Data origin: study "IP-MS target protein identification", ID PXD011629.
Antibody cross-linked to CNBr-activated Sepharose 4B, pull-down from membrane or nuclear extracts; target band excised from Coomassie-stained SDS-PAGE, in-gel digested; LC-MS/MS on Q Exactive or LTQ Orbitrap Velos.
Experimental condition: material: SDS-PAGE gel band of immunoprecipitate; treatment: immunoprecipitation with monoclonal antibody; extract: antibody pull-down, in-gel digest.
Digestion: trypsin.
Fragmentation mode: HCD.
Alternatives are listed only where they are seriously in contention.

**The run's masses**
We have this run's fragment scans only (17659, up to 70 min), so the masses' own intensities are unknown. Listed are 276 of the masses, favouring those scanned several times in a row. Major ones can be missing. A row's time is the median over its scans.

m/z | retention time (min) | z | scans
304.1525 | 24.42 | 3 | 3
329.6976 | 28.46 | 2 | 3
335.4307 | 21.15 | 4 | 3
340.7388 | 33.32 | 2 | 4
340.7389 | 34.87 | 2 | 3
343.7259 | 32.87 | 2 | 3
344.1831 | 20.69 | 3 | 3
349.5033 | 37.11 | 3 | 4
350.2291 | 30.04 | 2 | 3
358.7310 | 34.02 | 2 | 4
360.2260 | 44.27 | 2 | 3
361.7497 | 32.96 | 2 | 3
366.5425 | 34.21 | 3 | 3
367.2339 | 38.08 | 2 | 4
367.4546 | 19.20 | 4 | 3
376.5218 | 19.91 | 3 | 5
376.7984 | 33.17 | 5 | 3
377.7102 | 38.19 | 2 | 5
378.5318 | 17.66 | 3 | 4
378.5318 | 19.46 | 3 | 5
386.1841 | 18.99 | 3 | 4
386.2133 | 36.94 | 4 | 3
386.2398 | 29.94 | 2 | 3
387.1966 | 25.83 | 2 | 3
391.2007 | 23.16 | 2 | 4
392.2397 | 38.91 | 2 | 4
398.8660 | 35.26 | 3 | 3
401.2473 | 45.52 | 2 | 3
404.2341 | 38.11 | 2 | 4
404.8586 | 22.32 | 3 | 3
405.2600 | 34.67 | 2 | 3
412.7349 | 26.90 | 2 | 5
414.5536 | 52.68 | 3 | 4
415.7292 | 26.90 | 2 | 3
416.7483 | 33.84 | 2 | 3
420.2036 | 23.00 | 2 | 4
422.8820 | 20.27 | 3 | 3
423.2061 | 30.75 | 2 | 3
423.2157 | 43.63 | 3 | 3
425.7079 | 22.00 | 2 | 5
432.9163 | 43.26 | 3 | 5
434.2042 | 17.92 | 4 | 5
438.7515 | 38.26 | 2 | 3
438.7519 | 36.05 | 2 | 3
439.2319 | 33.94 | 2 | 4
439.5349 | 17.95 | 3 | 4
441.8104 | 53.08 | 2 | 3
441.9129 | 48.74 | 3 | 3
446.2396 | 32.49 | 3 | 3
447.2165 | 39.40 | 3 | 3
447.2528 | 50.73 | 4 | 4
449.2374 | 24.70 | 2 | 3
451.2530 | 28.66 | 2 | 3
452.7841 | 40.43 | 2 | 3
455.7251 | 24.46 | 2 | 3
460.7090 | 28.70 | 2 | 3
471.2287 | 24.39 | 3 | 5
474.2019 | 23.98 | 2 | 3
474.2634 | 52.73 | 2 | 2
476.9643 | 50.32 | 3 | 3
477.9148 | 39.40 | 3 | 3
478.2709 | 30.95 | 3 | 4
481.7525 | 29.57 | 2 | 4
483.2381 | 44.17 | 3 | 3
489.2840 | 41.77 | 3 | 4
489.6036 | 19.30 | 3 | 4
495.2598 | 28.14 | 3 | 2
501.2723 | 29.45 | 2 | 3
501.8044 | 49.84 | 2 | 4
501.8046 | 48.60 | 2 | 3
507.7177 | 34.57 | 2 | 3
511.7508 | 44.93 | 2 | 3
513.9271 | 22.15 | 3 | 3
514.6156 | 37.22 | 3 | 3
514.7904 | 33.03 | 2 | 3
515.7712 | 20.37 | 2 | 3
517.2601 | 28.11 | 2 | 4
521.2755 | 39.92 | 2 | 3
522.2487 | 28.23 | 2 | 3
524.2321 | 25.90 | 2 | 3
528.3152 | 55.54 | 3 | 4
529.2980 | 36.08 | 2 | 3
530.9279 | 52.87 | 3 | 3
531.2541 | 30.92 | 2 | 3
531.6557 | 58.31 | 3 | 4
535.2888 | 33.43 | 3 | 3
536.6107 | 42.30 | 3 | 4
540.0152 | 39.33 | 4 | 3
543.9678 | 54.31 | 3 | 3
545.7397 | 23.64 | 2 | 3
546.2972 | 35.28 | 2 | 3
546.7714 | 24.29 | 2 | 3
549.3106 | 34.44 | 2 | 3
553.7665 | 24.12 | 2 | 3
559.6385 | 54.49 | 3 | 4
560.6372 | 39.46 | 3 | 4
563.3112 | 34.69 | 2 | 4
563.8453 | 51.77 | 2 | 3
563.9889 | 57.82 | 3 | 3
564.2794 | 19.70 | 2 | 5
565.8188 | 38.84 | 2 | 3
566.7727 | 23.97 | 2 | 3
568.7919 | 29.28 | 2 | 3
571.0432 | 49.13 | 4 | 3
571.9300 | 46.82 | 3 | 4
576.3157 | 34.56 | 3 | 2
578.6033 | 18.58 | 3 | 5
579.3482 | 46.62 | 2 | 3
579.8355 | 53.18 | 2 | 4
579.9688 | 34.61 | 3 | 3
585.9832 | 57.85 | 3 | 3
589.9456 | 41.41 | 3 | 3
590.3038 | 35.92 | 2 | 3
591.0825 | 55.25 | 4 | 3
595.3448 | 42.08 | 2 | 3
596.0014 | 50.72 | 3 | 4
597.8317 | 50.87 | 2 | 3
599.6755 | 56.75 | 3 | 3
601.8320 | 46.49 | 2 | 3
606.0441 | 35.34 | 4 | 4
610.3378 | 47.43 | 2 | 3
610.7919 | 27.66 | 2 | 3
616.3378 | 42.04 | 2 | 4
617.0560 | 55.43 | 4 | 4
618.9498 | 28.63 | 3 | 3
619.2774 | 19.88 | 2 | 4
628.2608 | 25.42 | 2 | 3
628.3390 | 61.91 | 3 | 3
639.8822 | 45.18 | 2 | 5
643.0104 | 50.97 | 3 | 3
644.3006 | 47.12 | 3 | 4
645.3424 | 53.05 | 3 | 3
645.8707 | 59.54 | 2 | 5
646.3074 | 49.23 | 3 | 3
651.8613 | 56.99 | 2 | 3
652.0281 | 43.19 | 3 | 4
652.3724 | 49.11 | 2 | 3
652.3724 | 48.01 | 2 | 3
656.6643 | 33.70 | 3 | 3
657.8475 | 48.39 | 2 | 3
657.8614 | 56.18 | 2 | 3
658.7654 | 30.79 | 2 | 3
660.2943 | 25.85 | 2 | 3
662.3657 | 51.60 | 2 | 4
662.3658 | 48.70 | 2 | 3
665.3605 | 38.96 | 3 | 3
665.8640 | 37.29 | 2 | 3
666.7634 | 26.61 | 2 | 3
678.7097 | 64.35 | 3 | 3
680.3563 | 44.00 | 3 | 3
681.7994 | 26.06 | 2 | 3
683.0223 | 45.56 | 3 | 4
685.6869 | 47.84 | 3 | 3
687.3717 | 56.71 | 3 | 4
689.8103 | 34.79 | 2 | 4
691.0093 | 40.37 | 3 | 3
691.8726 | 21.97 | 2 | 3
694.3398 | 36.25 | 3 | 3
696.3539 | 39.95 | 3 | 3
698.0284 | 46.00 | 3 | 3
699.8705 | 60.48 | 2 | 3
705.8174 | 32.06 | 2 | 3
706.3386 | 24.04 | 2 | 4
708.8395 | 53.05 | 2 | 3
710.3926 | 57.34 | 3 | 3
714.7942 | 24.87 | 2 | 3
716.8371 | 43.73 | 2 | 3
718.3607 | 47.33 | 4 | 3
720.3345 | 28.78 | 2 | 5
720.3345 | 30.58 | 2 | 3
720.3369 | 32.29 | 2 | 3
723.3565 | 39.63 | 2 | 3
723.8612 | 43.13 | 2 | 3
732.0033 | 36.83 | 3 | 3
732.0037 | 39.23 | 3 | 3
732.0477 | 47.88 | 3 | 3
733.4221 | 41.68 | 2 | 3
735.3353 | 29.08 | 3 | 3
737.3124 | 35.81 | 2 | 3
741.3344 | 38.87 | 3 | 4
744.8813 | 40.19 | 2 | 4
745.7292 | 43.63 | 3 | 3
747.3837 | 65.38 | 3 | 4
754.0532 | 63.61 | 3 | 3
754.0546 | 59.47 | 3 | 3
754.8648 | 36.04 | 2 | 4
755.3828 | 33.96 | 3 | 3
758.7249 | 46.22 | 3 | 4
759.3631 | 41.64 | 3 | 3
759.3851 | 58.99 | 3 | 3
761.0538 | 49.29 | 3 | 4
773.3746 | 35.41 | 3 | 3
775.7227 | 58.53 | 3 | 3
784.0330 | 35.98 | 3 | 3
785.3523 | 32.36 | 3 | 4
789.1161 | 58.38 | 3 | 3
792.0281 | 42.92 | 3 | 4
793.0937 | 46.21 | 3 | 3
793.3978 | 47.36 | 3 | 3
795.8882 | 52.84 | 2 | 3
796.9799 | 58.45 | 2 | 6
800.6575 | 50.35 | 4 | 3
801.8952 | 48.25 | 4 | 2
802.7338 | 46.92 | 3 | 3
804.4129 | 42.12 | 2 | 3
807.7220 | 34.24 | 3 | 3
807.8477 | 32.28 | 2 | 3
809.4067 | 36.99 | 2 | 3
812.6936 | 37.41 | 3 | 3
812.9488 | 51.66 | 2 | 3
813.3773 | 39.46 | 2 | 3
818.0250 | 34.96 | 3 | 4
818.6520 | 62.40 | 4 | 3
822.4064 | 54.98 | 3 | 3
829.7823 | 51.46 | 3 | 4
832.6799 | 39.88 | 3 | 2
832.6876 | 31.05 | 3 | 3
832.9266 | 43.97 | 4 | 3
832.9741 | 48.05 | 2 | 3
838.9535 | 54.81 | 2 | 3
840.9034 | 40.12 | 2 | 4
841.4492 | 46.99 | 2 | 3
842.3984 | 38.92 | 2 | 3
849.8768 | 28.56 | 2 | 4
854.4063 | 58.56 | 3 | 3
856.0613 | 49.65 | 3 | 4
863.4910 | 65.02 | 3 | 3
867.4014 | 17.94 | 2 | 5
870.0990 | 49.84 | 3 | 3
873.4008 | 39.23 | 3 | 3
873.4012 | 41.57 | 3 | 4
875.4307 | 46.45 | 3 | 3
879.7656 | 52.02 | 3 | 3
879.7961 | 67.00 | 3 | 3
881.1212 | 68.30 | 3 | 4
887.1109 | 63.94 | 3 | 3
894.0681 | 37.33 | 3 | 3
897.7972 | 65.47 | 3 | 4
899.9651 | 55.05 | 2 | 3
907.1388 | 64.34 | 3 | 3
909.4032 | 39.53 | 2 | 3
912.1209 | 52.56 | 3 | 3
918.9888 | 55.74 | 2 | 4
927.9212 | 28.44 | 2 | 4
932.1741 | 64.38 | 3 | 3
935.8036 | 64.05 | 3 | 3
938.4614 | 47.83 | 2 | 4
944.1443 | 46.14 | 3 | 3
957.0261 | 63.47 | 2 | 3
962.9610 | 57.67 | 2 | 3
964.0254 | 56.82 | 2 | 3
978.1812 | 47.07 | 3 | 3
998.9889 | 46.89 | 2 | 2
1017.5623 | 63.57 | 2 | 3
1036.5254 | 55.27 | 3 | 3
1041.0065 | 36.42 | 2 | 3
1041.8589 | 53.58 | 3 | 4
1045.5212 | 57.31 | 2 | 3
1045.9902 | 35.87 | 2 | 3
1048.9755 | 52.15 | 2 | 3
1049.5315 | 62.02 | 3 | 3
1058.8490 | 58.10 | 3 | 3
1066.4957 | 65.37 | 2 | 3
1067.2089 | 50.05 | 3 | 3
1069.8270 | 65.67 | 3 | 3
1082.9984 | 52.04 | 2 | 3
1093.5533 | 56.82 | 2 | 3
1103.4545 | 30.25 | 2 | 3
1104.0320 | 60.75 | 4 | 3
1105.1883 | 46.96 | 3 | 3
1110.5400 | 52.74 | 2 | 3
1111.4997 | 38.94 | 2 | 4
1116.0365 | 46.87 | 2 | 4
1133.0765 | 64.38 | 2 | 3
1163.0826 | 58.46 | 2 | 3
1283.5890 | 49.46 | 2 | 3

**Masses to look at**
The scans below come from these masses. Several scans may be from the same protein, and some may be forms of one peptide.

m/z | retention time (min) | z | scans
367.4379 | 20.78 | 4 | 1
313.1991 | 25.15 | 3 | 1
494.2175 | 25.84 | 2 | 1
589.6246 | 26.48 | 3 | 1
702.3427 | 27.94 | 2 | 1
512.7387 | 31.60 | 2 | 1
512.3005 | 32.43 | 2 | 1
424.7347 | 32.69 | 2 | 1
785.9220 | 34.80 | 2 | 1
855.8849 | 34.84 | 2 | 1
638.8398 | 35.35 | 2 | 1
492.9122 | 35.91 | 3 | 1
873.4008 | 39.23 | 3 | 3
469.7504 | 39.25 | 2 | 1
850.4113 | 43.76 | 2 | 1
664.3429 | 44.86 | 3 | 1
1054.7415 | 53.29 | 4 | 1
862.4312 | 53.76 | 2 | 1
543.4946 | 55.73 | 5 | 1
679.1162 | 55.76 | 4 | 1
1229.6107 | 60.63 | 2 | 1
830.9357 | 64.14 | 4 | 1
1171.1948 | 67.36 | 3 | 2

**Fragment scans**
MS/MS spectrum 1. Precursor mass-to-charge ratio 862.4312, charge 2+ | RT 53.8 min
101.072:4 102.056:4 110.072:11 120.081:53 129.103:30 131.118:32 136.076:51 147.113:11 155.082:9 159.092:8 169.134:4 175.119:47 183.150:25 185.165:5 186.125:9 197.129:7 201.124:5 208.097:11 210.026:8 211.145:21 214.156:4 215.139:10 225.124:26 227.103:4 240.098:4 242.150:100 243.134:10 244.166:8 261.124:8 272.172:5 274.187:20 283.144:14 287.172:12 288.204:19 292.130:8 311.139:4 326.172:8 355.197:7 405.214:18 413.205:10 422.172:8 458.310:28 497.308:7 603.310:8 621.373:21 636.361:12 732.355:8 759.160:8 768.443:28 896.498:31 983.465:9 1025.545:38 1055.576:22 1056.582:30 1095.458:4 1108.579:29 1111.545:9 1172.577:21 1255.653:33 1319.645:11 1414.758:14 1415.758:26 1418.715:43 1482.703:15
Annotation:
mz,ion
175.119,y1 +R
288.204,y2 +I
458.310,y4 +GI
621.373,y5 +Y
768.443,y6 +F
896.498,y7 +Q
1025.545,y8 +E
1172.577,y9 +M[Oxidation]
1319.645,y10 +F
1482.703,y11 +Y
242.150,b2 +LQ
405.214,b3 +Y
1108.579,y9-CH4SO
1255.653,y10-CH4SO
1418.715,y11-CH4SO
225.124,b2-NH3
214.156,a2
283.144,YF-CO internal
292.130,QY internal
311.139,YF internal
101.072,immonium Q
102.056,immonium E
120.081,immonium F
136.076,immonium Y
Best match: LQYFM[Oxidation]EQFYGIIR
Assignment confidence: high
Competing matches: none
From: DNA-dependent protein kinase catalytic subunit (PRKDC, P78527, Homo sapiens)
Probably co-isolated: DSGPLSDPITGKPYVPLLEAEEVR, charge 3, m/z 861.45; its peaks: y2 274.187, y5 603.310, y6 732.355, b10 983.465, y9 1055.576, y12 1414.758

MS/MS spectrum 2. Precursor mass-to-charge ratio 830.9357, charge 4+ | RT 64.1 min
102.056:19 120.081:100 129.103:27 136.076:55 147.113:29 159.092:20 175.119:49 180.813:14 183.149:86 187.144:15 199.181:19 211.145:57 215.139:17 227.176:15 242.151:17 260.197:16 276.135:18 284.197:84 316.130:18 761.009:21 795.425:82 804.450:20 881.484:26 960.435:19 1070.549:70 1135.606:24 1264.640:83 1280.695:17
Annotation: -
Best match: none found

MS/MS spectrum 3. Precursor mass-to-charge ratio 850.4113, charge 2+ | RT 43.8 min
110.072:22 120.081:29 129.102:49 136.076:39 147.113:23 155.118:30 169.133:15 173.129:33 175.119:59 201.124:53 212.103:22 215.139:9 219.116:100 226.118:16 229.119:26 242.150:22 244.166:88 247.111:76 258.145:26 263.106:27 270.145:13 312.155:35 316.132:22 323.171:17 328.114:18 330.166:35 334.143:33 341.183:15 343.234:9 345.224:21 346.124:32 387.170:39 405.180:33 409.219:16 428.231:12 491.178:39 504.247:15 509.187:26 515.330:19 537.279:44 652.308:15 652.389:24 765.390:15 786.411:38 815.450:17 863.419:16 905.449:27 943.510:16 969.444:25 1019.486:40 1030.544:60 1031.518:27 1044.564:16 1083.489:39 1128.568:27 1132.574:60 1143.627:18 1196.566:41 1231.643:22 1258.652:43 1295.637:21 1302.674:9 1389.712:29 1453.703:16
Annotation:
mz,ion
175.119,y1 +R
409.219,y3 +SF
537.279,y4 +Q
652.308,y5 +D
765.390,y6 +L
969.444,y8 +GM[Oxidation]
1083.489,y9 +N
1196.566,y10 +L
1295.637,y11 +V
1453.703,y13 +SA
247.111,b2 +M[Oxidation]V
334.143,b3 +S
405.180,b4 +A
504.247,b5 +V
905.449,y8-CH4SO
1019.486,y9-CH4SO
1132.574,y10-CH4SO
1231.643,y11-CH4SO
1302.674,y12-CH4SO
1389.712,y13-CH4SO
270.145,b3-CH4SO
316.132,b3-H2O
341.183,b4-CH4SO
387.170,b4-H2O
219.116,a2
258.145,VSA internal
120.081,immonium F
Best match: M[Oxidation]VSAVLNGM[Oxidation]LDQSFR
Assignment confidence: high
Competing matches: none
From: DNA-dependent protein kinase catalytic subunit (PRKDC, P78527, Homo sapiens)

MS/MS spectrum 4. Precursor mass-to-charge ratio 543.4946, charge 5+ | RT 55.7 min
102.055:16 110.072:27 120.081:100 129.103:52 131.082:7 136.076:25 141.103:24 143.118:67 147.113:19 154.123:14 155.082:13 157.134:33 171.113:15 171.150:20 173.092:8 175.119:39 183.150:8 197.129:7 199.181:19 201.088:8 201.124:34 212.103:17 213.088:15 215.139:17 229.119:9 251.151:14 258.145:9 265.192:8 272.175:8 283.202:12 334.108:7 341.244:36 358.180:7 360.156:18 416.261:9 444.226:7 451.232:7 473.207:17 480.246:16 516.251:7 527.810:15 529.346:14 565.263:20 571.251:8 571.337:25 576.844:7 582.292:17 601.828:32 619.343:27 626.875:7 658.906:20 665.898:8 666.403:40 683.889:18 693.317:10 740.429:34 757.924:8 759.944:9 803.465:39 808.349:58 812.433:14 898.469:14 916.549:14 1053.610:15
Annotation:
mz,ion
175.119,y1 +R
416.261,y3 +LQ
529.346,y4 +I
666.403,y5 +H
803.465,y6 +H
916.549,y7 +L
1053.610,y8 +H
576.844,y9²⁺ +V
683.889,y11²⁺ +DV
740.429,y12²⁺ +L
565.263,b5
693.317,b6 +Q
808.349,b7 +D
451.232,DVVH internal
102.055,immonium E
110.072,immonium H
136.076,immonium Y
Best match: KGYSEQDLEAILDVVHLHHILQR
Assignment confidence: high
Competing matches: none
From: ATP-binding cassette sub-family D member 1 (ABCD1, P33897, Homo sapiens)

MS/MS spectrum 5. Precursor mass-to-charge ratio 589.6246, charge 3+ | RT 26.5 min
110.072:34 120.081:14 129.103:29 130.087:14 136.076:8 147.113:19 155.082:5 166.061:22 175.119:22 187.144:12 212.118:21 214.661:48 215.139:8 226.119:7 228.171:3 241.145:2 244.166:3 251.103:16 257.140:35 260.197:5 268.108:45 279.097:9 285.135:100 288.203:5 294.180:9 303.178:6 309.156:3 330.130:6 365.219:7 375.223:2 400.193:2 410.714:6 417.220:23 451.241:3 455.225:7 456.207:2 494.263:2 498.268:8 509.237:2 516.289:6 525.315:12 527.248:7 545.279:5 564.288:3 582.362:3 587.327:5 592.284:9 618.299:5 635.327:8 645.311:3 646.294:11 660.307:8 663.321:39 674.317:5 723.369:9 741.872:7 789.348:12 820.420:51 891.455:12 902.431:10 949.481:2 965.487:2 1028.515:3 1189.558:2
Annotation:
mz,ion
147.113,y1 +K
294.180,y2 +F
365.219,y3 +A
494.263,y4 +E
723.369,y7 +GAT
820.420,y8 +P
410.714,y8²⁺
891.455,y9 +A
1028.515,y10 +H
741.872,y14²⁺
285.135,b2 +FH
129.103,y1-H2O
130.087,y1-NH3
257.140,a2
226.119,APG internal
451.241,KNHA internal
455.225,PDKN internal
456.207,PGATE internal
527.248,PGATEA internal
592.284,PDKNH internal
663.321,PDKNHA internal
110.072,immonium H
120.081,immonium F
Best match: FHPDKNHAPGATEAFK
Assignment confidence: high
Competing matches: none
From: DnaJ homolog subfamily B member 12 (DNAJB12, Q9NXW2, Homo sapiens)

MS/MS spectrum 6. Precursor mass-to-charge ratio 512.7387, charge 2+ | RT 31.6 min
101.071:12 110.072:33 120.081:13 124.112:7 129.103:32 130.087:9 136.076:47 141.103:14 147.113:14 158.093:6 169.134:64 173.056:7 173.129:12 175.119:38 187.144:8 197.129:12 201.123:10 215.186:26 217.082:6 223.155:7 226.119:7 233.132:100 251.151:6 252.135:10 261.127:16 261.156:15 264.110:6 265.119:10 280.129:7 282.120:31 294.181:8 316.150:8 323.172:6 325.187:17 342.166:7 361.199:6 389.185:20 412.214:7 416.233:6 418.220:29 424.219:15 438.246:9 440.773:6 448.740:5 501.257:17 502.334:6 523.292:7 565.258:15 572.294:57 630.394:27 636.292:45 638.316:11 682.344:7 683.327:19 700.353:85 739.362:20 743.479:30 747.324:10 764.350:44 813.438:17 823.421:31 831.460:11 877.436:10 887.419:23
Annotation:
mz,ion
175.119,y1 +R
361.199,y2 +W
418.220,y3 +G
565.258,y4 +M[Oxidation]
636.292,y5 +A
764.350,y6 +Q
877.436,y7 +L
261.127,b2 +M[Oxidation]L
389.185,b3 +Q
158.093,y1-NH3
501.257,y4-CH4SO
572.294,y5-CH4SO
700.353,y6-CH4SO
747.324,y6-NH3
813.438,y7-CH4SO
197.129,b2-CH4SO
325.187,b3-CH4SO
233.132,a2
101.071,immonium Q
Best match: M[Oxidation]LQAM[Oxidation]GWR
Assignment confidence: high
Competing matches: none
From: RNA-binding protein 5 (RBM5, P52756, Homo sapiens)

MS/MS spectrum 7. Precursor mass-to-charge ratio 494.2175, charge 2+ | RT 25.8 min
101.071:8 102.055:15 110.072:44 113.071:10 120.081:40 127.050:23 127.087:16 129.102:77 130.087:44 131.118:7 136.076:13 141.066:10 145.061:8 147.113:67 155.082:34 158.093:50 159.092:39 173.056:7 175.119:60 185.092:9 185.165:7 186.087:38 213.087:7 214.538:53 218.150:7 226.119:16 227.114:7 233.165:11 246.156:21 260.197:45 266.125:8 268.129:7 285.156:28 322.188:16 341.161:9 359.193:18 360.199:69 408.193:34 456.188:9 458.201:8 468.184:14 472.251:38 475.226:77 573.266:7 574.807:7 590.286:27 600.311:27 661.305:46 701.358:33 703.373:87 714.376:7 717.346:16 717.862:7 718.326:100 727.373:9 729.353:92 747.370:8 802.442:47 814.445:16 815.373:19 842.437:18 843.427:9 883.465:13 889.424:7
Annotation:
mz,ion
175.119,y1 +R
475.226,y4 +NGE
661.305,y5 +W
213.087,b2 +DP
158.093,y1-NH3
458.201,y4-NH3
185.092,a2
102.055,immonium E
159.092,immonium W
Best match: DPNWNGER
Assignment confidence: medium
Competing matches: none
From: Protein CASC3 (CASC3, O15234, Homo sapiens), if the peptide is right

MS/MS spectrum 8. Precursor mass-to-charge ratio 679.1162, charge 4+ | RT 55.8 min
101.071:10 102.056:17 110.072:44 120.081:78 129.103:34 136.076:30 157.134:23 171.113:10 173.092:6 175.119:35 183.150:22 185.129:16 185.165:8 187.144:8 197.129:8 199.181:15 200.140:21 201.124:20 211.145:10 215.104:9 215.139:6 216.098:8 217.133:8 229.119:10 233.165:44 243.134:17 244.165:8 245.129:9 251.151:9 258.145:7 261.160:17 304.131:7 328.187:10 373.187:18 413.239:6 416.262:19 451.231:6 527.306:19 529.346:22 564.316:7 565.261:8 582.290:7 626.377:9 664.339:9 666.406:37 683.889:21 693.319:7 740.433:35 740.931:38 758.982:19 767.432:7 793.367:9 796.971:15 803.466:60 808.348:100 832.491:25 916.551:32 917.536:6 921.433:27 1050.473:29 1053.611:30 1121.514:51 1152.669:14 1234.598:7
The same neutral mass as scan 4, in a different charge state and at about the same time. Shared peaks include that scan's y3, y4, y5, y6, y7, y8, y11²⁺ and y12²⁺.
Annotation:
mz,ion
175.119,y1 +R
416.262,y3 +LQ
529.346,y4 +I
666.406,y5 +H
803.466,y6 +H
916.551,y7 +L
1053.611,y8 +H
527.306,y8²⁺
1152.669,y9 +V
626.377,y10²⁺ +V
683.889,y11²⁺ +D
740.433,y12²⁺ +L
796.971,y13²⁺ +I
832.491,y14²⁺ +A
565.261,b5
693.319,b6 +Q
808.348,b7 +D
921.433,b8 +L
1050.473,b9 +E
1121.514,b10 +A
1234.598,b11 +I
157.134,AI-CO internal
185.129,AI internal
201.124,DL-CO internal
215.104,DV internal
215.139,LE-CO internal
229.119,DL internal
243.134,LE internal
251.151,HL internal
328.187,LDV internal
413.239,AILD internal
451.231,DVVH internal
101.071,immonium Q
102.056,immonium E
110.072,immonium H
136.076,immonium Y
740.931,y12²⁺ iso1
Best match: KGYSEQDLEAILDVVHLHHILQR
Assignment confidence: high
Competing matches: none
From: ATP-binding cassette sub-family D member 1 (ABCD1, P33897, Homo sapiens)

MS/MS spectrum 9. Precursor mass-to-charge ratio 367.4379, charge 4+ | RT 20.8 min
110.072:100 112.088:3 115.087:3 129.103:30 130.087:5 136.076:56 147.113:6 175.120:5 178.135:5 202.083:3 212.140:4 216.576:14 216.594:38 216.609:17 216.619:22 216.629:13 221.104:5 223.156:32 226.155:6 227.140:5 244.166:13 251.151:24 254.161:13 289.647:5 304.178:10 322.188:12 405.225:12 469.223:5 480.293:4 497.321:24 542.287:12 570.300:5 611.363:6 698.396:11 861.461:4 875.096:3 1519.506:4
Annotation:
mz,ion
147.113,y1 +K
244.166,y2 +P
497.321,y4 +PR
611.363,y5 +N
698.396,y6 +S
861.461,y7 +Y
251.151,b2 +HI
322.188,b3 +A
469.223,b4 +M[Oxidation]
129.103,y1-H2O
130.087,y1-NH3
226.155,y2-H2O
227.140,y2-NH3
480.293,y4-NH3
304.178,b3-H2O
405.225,b4-CH4SO
542.287,b5-CH4SO
223.156,a2
202.083,SN internal
254.161,PR internal
110.072,immonium H
112.088,immonium R-NH3
136.076,immonium Y
Best match: HIAM[Oxidation]HYSNPRPK
Assignment confidence: high
Competing matches: none
From: RNA-binding protein 5 (RBM5, P52756, Homo sapiens)

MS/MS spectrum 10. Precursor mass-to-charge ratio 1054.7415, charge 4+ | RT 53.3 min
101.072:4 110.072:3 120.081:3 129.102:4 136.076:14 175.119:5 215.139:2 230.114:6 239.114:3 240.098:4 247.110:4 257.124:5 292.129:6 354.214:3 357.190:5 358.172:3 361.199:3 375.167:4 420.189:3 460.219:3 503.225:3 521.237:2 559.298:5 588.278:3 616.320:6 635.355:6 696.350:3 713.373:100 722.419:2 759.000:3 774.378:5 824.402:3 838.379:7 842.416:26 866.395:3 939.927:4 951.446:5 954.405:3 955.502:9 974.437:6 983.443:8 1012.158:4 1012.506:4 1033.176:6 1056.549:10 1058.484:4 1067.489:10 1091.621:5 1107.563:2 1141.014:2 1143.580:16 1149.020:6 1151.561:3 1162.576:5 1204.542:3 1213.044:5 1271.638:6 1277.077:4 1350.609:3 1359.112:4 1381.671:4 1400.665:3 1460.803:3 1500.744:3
Annotation:
mz,ion
175.119,y1 +R
361.199,y2 +W
559.298,y4 +PT
616.320,y5 +G
713.373,y6 +P
357.190,y6²⁺
842.416,y7 +E
955.502,y8 +L
1056.549,y9 +T
1143.580,y10 +S
1271.638,y11 +Q
1500.744,y13 +TQ
954.405,b8
866.395,b15²⁺
939.927,b16²⁺ +F
983.443,b17²⁺ +S
1067.489,b19²⁺ +PA
1149.020,b20²⁺ +Y
1213.044,b21²⁺ +Q
1277.077,b22²⁺ +Q
696.350,y6-NH3
824.402,y7-H2O
974.437,b17-H2O²⁺
1058.484,b19-H2O²⁺
1204.542,b21-NH3²⁺
215.139,TL internal
230.114,TQ internal
257.124,QQ internal
292.129,YQ internal
358.172,TQQ internal
420.189,YQQ internal
460.219,PAYQ internal
521.237,QQYT internal
588.278,PAYQQ internal
101.072,immonium Q
110.072,immonium H
120.081,immonium F
136.076,immonium Y
Best match: ETM[Oxidation]NPHDIVQDAIHNFSPAYQQYTQQSTLEPGPTWR
Assignment confidence: high
Competing matches: none
From: Transmembrane protein 184B (TMEM184B, Q9Y519, Homo sapiens)

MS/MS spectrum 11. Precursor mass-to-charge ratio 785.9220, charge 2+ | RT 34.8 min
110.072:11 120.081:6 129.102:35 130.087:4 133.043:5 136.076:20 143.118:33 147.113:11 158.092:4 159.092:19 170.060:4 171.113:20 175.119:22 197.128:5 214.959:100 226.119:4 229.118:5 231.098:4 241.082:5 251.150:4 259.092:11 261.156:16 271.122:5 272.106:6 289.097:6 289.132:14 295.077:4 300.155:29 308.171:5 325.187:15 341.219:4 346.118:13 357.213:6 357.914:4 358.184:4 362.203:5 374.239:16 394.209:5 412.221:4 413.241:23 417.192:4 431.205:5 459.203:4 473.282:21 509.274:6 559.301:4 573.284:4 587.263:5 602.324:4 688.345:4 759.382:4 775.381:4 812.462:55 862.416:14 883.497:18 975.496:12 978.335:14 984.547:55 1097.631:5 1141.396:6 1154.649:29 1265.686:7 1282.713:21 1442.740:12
Annotation:
mz,ion
175.119,y1 +R
473.282,y4 +AQV
602.324,y5 +E
812.462,y7 +PI
883.497,y8 +A
984.547,y9 +T
1097.631,y10 +I
1154.649,y11 +G
1282.713,y12 +Q
1442.740,y13 +C[Carbamidomethyl]
289.132,b2 +KC[Carbamidomethyl]
417.192,b3 +Q
688.345,b6 +GIT
759.382,b7 +A
158.092,y1-NH3
1265.686,y12-NH3
271.122,b2-H2O
272.106,b2-NH3
346.118,C[Carbamidomethyl]QG internal
459.203,C[Carbamidomethyl]QGI internal
133.043,immonium C(cam)
Best match: KC[Carbamidomethyl]QGITAPIEAQVR
Assignment confidence: high
Competing matches: none
From: RNA-binding protein 5 (RBM5, P52756, Homo sapiens)

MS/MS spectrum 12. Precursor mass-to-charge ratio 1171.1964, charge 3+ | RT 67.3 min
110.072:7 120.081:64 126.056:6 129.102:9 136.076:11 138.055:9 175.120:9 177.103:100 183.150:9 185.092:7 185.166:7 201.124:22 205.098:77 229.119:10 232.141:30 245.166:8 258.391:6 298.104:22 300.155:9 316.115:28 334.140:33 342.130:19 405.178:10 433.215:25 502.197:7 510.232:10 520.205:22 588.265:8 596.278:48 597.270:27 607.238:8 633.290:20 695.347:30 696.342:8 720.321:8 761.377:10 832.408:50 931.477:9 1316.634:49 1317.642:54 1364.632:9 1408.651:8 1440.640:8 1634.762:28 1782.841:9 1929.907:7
Annotation:
mz,ion
175.120,y1 +R
232.141,y2 +G
433.215,y4 +SN
596.278,y5 +Y
695.347,y6 +V
832.408,y7 +H
931.477,y8 +V
1316.634,y12
1634.762,y16
205.098,b2 +GF
334.140,b3 +E
405.178,b4 +A
520.205,b5 +D
633.290,b6 +I
720.321,b7 +S
502.197,b5-H2O
177.103,a2
185.092,SP internal
201.124,IS internal
229.119,DI internal
298.104,EAD-H2O internal
300.155,ADI internal
316.115,EAD internal
342.130,PED internal
110.072,immonium H
120.081,immonium F
136.076,immonium Y
1317.642,y12 iso1
Best match: GFEADISPEDLFNM[Oxidation]FFGGGFPSSNVHVYSNGR with an M+1 precursor
Assignment confidence: fairly high
Competing matches: none
From: DnaJ homolog subfamily B member 12 (DNAJB12, Q9NXW2, Homo sapiens)

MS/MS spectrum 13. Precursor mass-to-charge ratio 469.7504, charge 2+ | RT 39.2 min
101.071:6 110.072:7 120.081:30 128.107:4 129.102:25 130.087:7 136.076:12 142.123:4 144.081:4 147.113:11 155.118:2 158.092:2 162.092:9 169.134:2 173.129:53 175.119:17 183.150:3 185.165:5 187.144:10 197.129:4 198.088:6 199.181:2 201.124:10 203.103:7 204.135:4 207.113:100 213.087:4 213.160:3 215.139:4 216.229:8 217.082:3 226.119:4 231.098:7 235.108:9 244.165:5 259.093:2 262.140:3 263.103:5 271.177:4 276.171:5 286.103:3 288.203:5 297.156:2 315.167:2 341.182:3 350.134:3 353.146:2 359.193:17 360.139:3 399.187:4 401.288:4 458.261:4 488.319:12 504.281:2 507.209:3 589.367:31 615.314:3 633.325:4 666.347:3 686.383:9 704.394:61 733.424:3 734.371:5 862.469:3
Annotation:
mz,ion
175.119,y1 +R
288.203,y2 +I
401.288,y3 +L
488.319,y4 +S
589.367,y5 +T
704.394,y6 +D
235.108,b2 +SF
350.134,b3 +D
158.092,y1-NH3
271.177,y2-NH3
686.383,y6-H2O
207.113,a2
173.129,SL-CO internal
201.124,SL internal
217.082,DT internal
263.103,FD internal
120.081,immonium F
Best match: SFDTSLIR
Assignment confidence: high
Competing matches: none
From: Renin receptor (ATP6AP2, O75787, Homo sapiens)

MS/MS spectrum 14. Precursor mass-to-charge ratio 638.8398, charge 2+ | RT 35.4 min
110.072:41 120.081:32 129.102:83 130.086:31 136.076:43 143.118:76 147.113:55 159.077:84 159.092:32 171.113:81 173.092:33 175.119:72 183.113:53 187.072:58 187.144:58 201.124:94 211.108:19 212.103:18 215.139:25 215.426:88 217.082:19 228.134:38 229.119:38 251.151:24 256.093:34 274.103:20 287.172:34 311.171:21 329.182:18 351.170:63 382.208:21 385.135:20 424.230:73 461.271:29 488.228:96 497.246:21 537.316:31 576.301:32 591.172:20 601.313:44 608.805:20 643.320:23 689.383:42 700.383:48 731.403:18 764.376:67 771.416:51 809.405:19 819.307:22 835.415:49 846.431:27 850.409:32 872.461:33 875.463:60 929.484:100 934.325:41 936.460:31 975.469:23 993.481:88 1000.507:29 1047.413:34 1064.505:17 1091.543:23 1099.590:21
Annotation:
mz,ion
147.113,y1 +K
351.170,y3 +GM[Oxidation]
488.228,y4 +H
601.313,y5 +I
764.376,y6 +Y
835.415,y7 +A
936.460,y8 +T
993.481,y9 +G
497.246,y9²⁺
171.113,b2 +LG
129.102,y1-H2O
130.086,y1-NH3
287.172,y3-CH4SO
424.230,y4-CH4SO
537.316,y5-CH4SO
700.383,y6-CH4SO
771.416,y7-CH4SO
872.461,y8-CH4SO
929.484,y9-CH4SO
975.469,y9-H2O
1099.590,y11-CH4SO
143.118,a2
228.134,GLG internal
329.182,GLGT internal
110.072,immonium H
136.076,immonium Y
Best match: LGLGTAYIHGM[Oxidation]K
Assignment confidence: high
Competing matches: none
From: Dolichol-phosphate mannosyltransferase subunit 1 (DPM1, O60762, Homo sapiens)

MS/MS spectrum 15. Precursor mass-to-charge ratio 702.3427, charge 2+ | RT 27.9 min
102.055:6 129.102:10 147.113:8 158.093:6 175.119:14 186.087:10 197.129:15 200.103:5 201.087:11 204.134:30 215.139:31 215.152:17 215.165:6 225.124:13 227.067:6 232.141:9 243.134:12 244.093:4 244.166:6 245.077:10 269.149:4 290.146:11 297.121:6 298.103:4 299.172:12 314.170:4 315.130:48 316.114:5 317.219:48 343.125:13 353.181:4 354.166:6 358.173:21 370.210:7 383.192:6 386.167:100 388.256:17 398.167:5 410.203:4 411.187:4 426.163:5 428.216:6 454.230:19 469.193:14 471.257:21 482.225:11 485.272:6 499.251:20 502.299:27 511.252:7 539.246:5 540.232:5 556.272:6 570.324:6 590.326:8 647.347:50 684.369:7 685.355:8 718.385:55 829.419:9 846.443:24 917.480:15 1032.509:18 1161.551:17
Annotation:
mz,ion
175.119,y1 +R
232.141,y2 +G
590.326,y6
647.347,y7 +G
718.385,y8 +A
846.443,y9 +Q
917.480,y10 +A
1032.509,y11 +D
1161.551,y12 +E
243.134,b2 +EL
158.093,y1-NH3
829.419,y9-NH3
225.124,b2-H2O
354.166,b3-H2O
469.193,b4-H2O
540.232,b5-H2O
102.055,a1
215.139,a2
298.103,EDA-H2O internal
315.130,DAQ internal
316.114,EDA internal
386.167,DAQA internal
Best match: ELEDAQAGSGTIGR
Assignment confidence: high
Competing matches: none
From: ATP-binding cassette sub-family D member 1 (ABCD1, P33897, Homo sapiens)

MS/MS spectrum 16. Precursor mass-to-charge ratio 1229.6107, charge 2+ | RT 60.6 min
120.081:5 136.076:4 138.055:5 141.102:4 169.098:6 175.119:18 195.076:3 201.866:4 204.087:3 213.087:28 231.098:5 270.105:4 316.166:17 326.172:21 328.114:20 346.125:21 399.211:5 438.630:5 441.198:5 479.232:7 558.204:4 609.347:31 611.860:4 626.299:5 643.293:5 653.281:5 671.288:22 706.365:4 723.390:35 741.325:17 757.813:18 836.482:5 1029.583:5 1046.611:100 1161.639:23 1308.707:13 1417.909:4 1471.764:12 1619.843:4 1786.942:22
Annotation: -
Best match: no peptide assigned

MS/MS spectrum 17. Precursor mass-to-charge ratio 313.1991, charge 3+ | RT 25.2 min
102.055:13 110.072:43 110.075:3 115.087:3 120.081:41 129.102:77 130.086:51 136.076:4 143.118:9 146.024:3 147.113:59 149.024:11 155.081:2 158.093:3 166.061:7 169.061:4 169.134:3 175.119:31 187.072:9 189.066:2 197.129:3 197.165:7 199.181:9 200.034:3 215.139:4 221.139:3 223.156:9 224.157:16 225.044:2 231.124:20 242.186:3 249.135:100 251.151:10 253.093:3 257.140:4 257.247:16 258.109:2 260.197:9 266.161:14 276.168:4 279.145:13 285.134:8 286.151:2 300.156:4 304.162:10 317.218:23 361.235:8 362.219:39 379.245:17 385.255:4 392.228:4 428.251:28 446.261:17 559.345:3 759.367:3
Annotation:
mz,ion
147.113,y1 +K
260.197,y2 +L
317.218,y3 +G
446.261,y4 +E
559.345,y5 +I
266.161,b2 +KH
379.245,b3 +I
129.102,y1-H2O
130.086,y1-NH3
242.186,y2-H2O
428.251,y4-H2O
249.135,b2-NH3
361.235,b3-H2O
362.219,b3-NH3
169.061,EG-H2O internal
187.072,EG internal
223.156,HI-CO internal
251.151,HI internal
300.156,IEG internal
102.055,immonium E
110.072,immonium H
Best match: KHIIEGLK
Assignment confidence: high
Competing matches: none
From: Voltage-gated potassium channel subunit beta-2 (KCNAB2, Q13303, Homo sapiens) (or a close relative)

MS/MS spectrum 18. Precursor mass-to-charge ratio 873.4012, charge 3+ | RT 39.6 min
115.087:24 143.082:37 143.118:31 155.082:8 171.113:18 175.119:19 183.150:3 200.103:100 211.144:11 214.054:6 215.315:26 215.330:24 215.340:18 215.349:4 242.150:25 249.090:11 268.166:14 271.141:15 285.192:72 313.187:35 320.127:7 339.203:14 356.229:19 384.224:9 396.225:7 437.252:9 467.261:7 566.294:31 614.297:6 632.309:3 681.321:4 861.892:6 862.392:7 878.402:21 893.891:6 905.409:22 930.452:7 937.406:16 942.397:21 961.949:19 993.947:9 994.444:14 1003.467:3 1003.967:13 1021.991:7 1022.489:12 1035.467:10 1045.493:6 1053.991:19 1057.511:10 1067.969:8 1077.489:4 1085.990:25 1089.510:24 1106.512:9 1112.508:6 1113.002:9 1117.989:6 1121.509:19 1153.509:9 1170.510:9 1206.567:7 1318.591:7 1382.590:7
Annotation: -
Best match: no confident match

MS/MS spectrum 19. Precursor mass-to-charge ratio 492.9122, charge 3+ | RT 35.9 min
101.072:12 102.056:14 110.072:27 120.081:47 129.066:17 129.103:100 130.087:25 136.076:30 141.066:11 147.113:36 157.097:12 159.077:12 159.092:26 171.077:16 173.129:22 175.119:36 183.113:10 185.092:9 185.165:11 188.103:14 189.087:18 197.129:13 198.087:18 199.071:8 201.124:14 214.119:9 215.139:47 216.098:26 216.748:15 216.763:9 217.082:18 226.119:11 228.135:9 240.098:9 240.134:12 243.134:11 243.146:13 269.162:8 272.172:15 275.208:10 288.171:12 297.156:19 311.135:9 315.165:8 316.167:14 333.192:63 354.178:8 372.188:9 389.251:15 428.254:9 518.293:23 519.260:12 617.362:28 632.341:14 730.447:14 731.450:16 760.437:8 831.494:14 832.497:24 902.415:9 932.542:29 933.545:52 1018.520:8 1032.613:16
Annotation:
mz,ion
147.113,y1 +K
333.192,y2 +W
519.260,y4 +AD
632.341,y5 +L
760.437,y6 +K
1018.520,y8 +EE
243.134,b2 +LE
129.103,y1-H2O
130.087,y1-NH3
316.167,y2-NH3
216.098,y3-NH3²⁺
215.139,a2
428.254,KLAD internal
102.056,immonium E
159.092,immonium W
Best match: LESEEEKLADWK
Assignment confidence: high
Competing matches: none
From: RNA-binding protein 5 (RBM5, P52756, Homo sapiens)

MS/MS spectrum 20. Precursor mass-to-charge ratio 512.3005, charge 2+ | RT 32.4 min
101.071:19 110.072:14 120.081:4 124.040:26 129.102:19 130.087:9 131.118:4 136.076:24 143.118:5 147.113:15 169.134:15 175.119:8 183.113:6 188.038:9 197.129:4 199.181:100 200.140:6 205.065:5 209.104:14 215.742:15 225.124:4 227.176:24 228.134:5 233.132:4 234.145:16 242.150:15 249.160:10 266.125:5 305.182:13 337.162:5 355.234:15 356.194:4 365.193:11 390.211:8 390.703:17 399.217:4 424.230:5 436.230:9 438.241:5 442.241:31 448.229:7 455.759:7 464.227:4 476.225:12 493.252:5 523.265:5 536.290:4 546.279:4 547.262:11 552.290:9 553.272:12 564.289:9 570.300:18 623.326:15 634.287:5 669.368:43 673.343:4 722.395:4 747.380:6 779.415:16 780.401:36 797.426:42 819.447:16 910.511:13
Annotation:
mz,ion
147.113,y1 +K
234.145,y2 +S
209.104,b2 +HA
266.125,b3 +G
493.252,b5 +IN
564.289,b6 +A
129.102,y1-H2O
130.087,y1-NH3
476.225,b5-NH3
546.279,b6-H2O
547.262,b6-NH3
110.072,immonium H
Best match: HAGINALISK
Assignment confidence: fairly high
Competing matches: none
From: Endoglucanase (B8A3N2, Zea mays)

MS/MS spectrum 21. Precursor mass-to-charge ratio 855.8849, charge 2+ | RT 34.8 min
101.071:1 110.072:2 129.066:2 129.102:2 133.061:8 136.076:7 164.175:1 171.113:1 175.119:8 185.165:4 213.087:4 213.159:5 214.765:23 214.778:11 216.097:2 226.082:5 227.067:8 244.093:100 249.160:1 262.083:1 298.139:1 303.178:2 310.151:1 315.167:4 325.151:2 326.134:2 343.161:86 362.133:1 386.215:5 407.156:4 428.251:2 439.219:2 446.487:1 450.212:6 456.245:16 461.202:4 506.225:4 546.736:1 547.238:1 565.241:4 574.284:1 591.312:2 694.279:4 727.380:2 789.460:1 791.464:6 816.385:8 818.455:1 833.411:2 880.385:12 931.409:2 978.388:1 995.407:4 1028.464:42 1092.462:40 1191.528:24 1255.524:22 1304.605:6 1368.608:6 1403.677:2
Annotation:
mz,ion
175.119,y1 +R
303.178,y2 +Q
450.212,y3 +M[Oxidation]
565.241,y4 +D
694.279,y5 +E
880.385,y7 +SV
995.407,y8 +D
1092.462,y9 +P
546.736,y9²⁺
1255.524,y10 +Y
1368.608,y11 +I
244.093,b2 +DQ
343.161,b3 +V
456.245,b4 +I
386.215,y3-CH4SO
816.385,y7-CH4SO
931.409,y8-CH4SO
978.388,y8-NH3
1028.464,y9-CH4SO
1191.528,y10-CH4SO
1304.605,y11-CH4SO
1403.677,y12-CH4SO
226.082,b2-H2O
227.067,b2-NH3
325.151,b3-H2O
326.134,b3-NH3
439.219,b4-NH3
216.097,a2
315.167,a3
428.251,a4
185.165,VI-CO internal
213.087,PD internal
213.159,VI internal
101.071,immonium Q
136.076,immonium Y
547.238,y9²⁺ iso1
Best match: DQVIYPDSVEDM[Oxidation]QR
Assignment confidence: high
Competing matches: none
From: ATP-binding cassette sub-family D member 1 (ABCD1, P33897, Homo sapiens)

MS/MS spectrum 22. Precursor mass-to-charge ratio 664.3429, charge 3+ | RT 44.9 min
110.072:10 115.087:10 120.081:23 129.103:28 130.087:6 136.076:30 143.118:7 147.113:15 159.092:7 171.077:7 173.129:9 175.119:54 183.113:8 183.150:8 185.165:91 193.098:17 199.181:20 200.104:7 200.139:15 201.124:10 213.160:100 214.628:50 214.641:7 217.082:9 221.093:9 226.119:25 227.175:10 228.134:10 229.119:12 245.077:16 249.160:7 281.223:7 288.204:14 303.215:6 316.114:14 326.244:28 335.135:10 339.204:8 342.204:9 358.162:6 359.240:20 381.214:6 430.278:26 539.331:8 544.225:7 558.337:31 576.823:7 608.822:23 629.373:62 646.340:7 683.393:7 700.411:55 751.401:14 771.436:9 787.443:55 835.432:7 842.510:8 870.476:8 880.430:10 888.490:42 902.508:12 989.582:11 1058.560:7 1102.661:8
Annotation:
mz,ion
175.119,y1 +R
288.204,y2 +L
359.240,y3 +A
430.278,y4 +A
558.337,y5 +Q
629.373,y6 +A
700.411,y7 +A
787.443,y8 +S
888.490,y9 +T
213.160,b2 +IV
326.244,b3 +I
683.393,b6 +LDE
870.476,y9-H2O
1058.560,y11-CH4SO
185.165,a2
199.181,IL-CO internal
200.104,AQ internal
201.124,LD-CO internal
217.082,DE-CO internal
227.175,IL internal
229.119,LD internal
245.077,DE internal
316.114,DEA internal
342.204,ILD internal
358.162,LDE internal
Best match: IVILDEADSM[Oxidation]TSAAQAALR
Assignment confidence: high
Competing matches: none
From: Replication factor C subunit 4 (RFC4, P35249, Homo sapiens)

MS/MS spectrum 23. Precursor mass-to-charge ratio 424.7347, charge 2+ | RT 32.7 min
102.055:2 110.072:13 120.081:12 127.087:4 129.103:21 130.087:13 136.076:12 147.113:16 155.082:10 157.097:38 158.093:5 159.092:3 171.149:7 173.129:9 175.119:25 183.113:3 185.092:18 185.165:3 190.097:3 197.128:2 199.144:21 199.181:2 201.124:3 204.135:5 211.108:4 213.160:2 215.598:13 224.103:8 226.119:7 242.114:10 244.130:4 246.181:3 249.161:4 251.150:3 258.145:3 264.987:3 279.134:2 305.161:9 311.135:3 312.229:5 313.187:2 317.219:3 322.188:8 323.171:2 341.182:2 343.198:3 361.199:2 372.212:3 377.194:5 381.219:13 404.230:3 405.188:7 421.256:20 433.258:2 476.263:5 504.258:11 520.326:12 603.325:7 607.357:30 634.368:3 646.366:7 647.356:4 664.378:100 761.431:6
Annotation:
mz,ion
175.119,y1 +R
322.188,y2 +F
421.256,y3 +V
520.326,y4 +V
607.357,y5 +S
664.378,y6 +G
761.431,y7 +P
381.219,y7²⁺
185.092,b2 +SP
242.114,b3 +G
158.093,y1-NH3
305.161,y2-NH3
404.230,y3-NH3
646.366,y6-H2O
647.356,y6-NH3
372.212,y7-H2O²⁺
224.103,b3-H2O
311.135,b4-H2O
157.097,a2
127.087,PG-CO internal
155.082,PG internal
171.149,VV-CO internal
199.144,VV internal
226.119,GSV-H2O internal
244.130,GSV internal
341.182,PGSV internal
343.198,GSVV internal
120.081,immonium F
Best match: SPGSVVFR
Assignment confidence: high
Competing matches: none
From: Renin receptor (ATP6AP2, O75787, Homo sapiens)

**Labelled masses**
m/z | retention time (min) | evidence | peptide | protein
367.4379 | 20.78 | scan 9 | HIAM[Oxidation]HYSNPRPK | RBM5
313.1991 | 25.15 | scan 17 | KHIIEGLK | KCNAB2 (or a close relative)
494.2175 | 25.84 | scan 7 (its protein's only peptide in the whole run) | DPNWNGER (uncertain) | CASC3, if the peptide is right (rests on one peptide)
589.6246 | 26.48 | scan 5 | FHPDKNHAPGATEAFK | DNAJB12
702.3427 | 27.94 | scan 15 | ELEDAQAGSGTIGR | ABCD1
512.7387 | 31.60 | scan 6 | M[Oxidation]LQAM[Oxidation]GWR | RBM5
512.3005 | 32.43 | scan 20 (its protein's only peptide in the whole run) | HAGINALISK | Endoglucanase (B8A3N2) (rests on one peptide)
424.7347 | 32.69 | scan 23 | SPGSVVFR | ATP6AP2
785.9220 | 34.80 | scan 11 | KC[Carbamidomethyl]QGITAPIEAQVR | RBM5
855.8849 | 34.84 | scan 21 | DQVIYPDSVEDM[Oxidation]QR | ABCD1
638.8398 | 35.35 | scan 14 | LGLGTAYIHGM[Oxidation]K | DPM1
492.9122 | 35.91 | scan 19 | LESEEEKLADWK | RBM5
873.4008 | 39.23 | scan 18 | unlabelled | -
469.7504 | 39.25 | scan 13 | SFDTSLIR | ATP6AP2
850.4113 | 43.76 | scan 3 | M[Oxidation]VSAVLNGM[Oxidation]LDQSFR | PRKDC
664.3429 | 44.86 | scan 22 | IVILDEADSM[Oxidation]TSAAQAALR | RFC4
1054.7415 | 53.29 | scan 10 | ETM[Oxidation]NPHDIVQDAIHNFSPAYQQYTQQSTLEPGPTWR | TMEM184B
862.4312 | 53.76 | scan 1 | LQYFM[Oxidation]EQFYGIIR | PRKDC
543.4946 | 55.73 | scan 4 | KGYSEQDLEAILDVVHLHHILQR | ABCD1
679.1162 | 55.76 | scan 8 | KGYSEQDLEAILDVVHLHHILQR | ABCD1
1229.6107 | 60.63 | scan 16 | unlabelled | -
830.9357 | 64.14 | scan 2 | unlabelled | -
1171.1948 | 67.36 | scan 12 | GFEADISPEDLFNM[Oxidation]FFGGGFPSSNVHVYSNGR with an M+1 precursor | DNAJB12

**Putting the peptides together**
- Scans 1 and 3: 2 peptides of DNA-dependent protein kinase catalytic subunit (PRKDC, P78527, Homo sapiens). These scans cover residues 338-350 and 1592-1606 of its 4128 residues.
- Scans 4, 8, 15 and 21: 3 peptides of ATP-binding cassette sub-family D member 1 (ABCD1, P33897, Homo sapiens). These scans cover residues 439-452 and 555-591 of its 745 residues.
- Scans 5 and 12: 2 peptides of DnaJ homolog subfamily B member 12 (DNAJB12, Q9NXW2, Homo sapiens). These scans cover residues 137-152 and 193-224 of its 375 residues.
- Scans 6, 9, 11 and 19: 4 peptides of RNA-binding protein 5 (RBM5, P52756, Homo sapiens). These scans cover residues 170-181, 634-645, 750-757 and 765-778 of its 815 residues.
- Scans 13 and 23: 2 peptides of Renin receptor (ATP6AP2, O75787, Homo sapiens). These scans cover residues 24-31 and 268-275 of its 350 residues.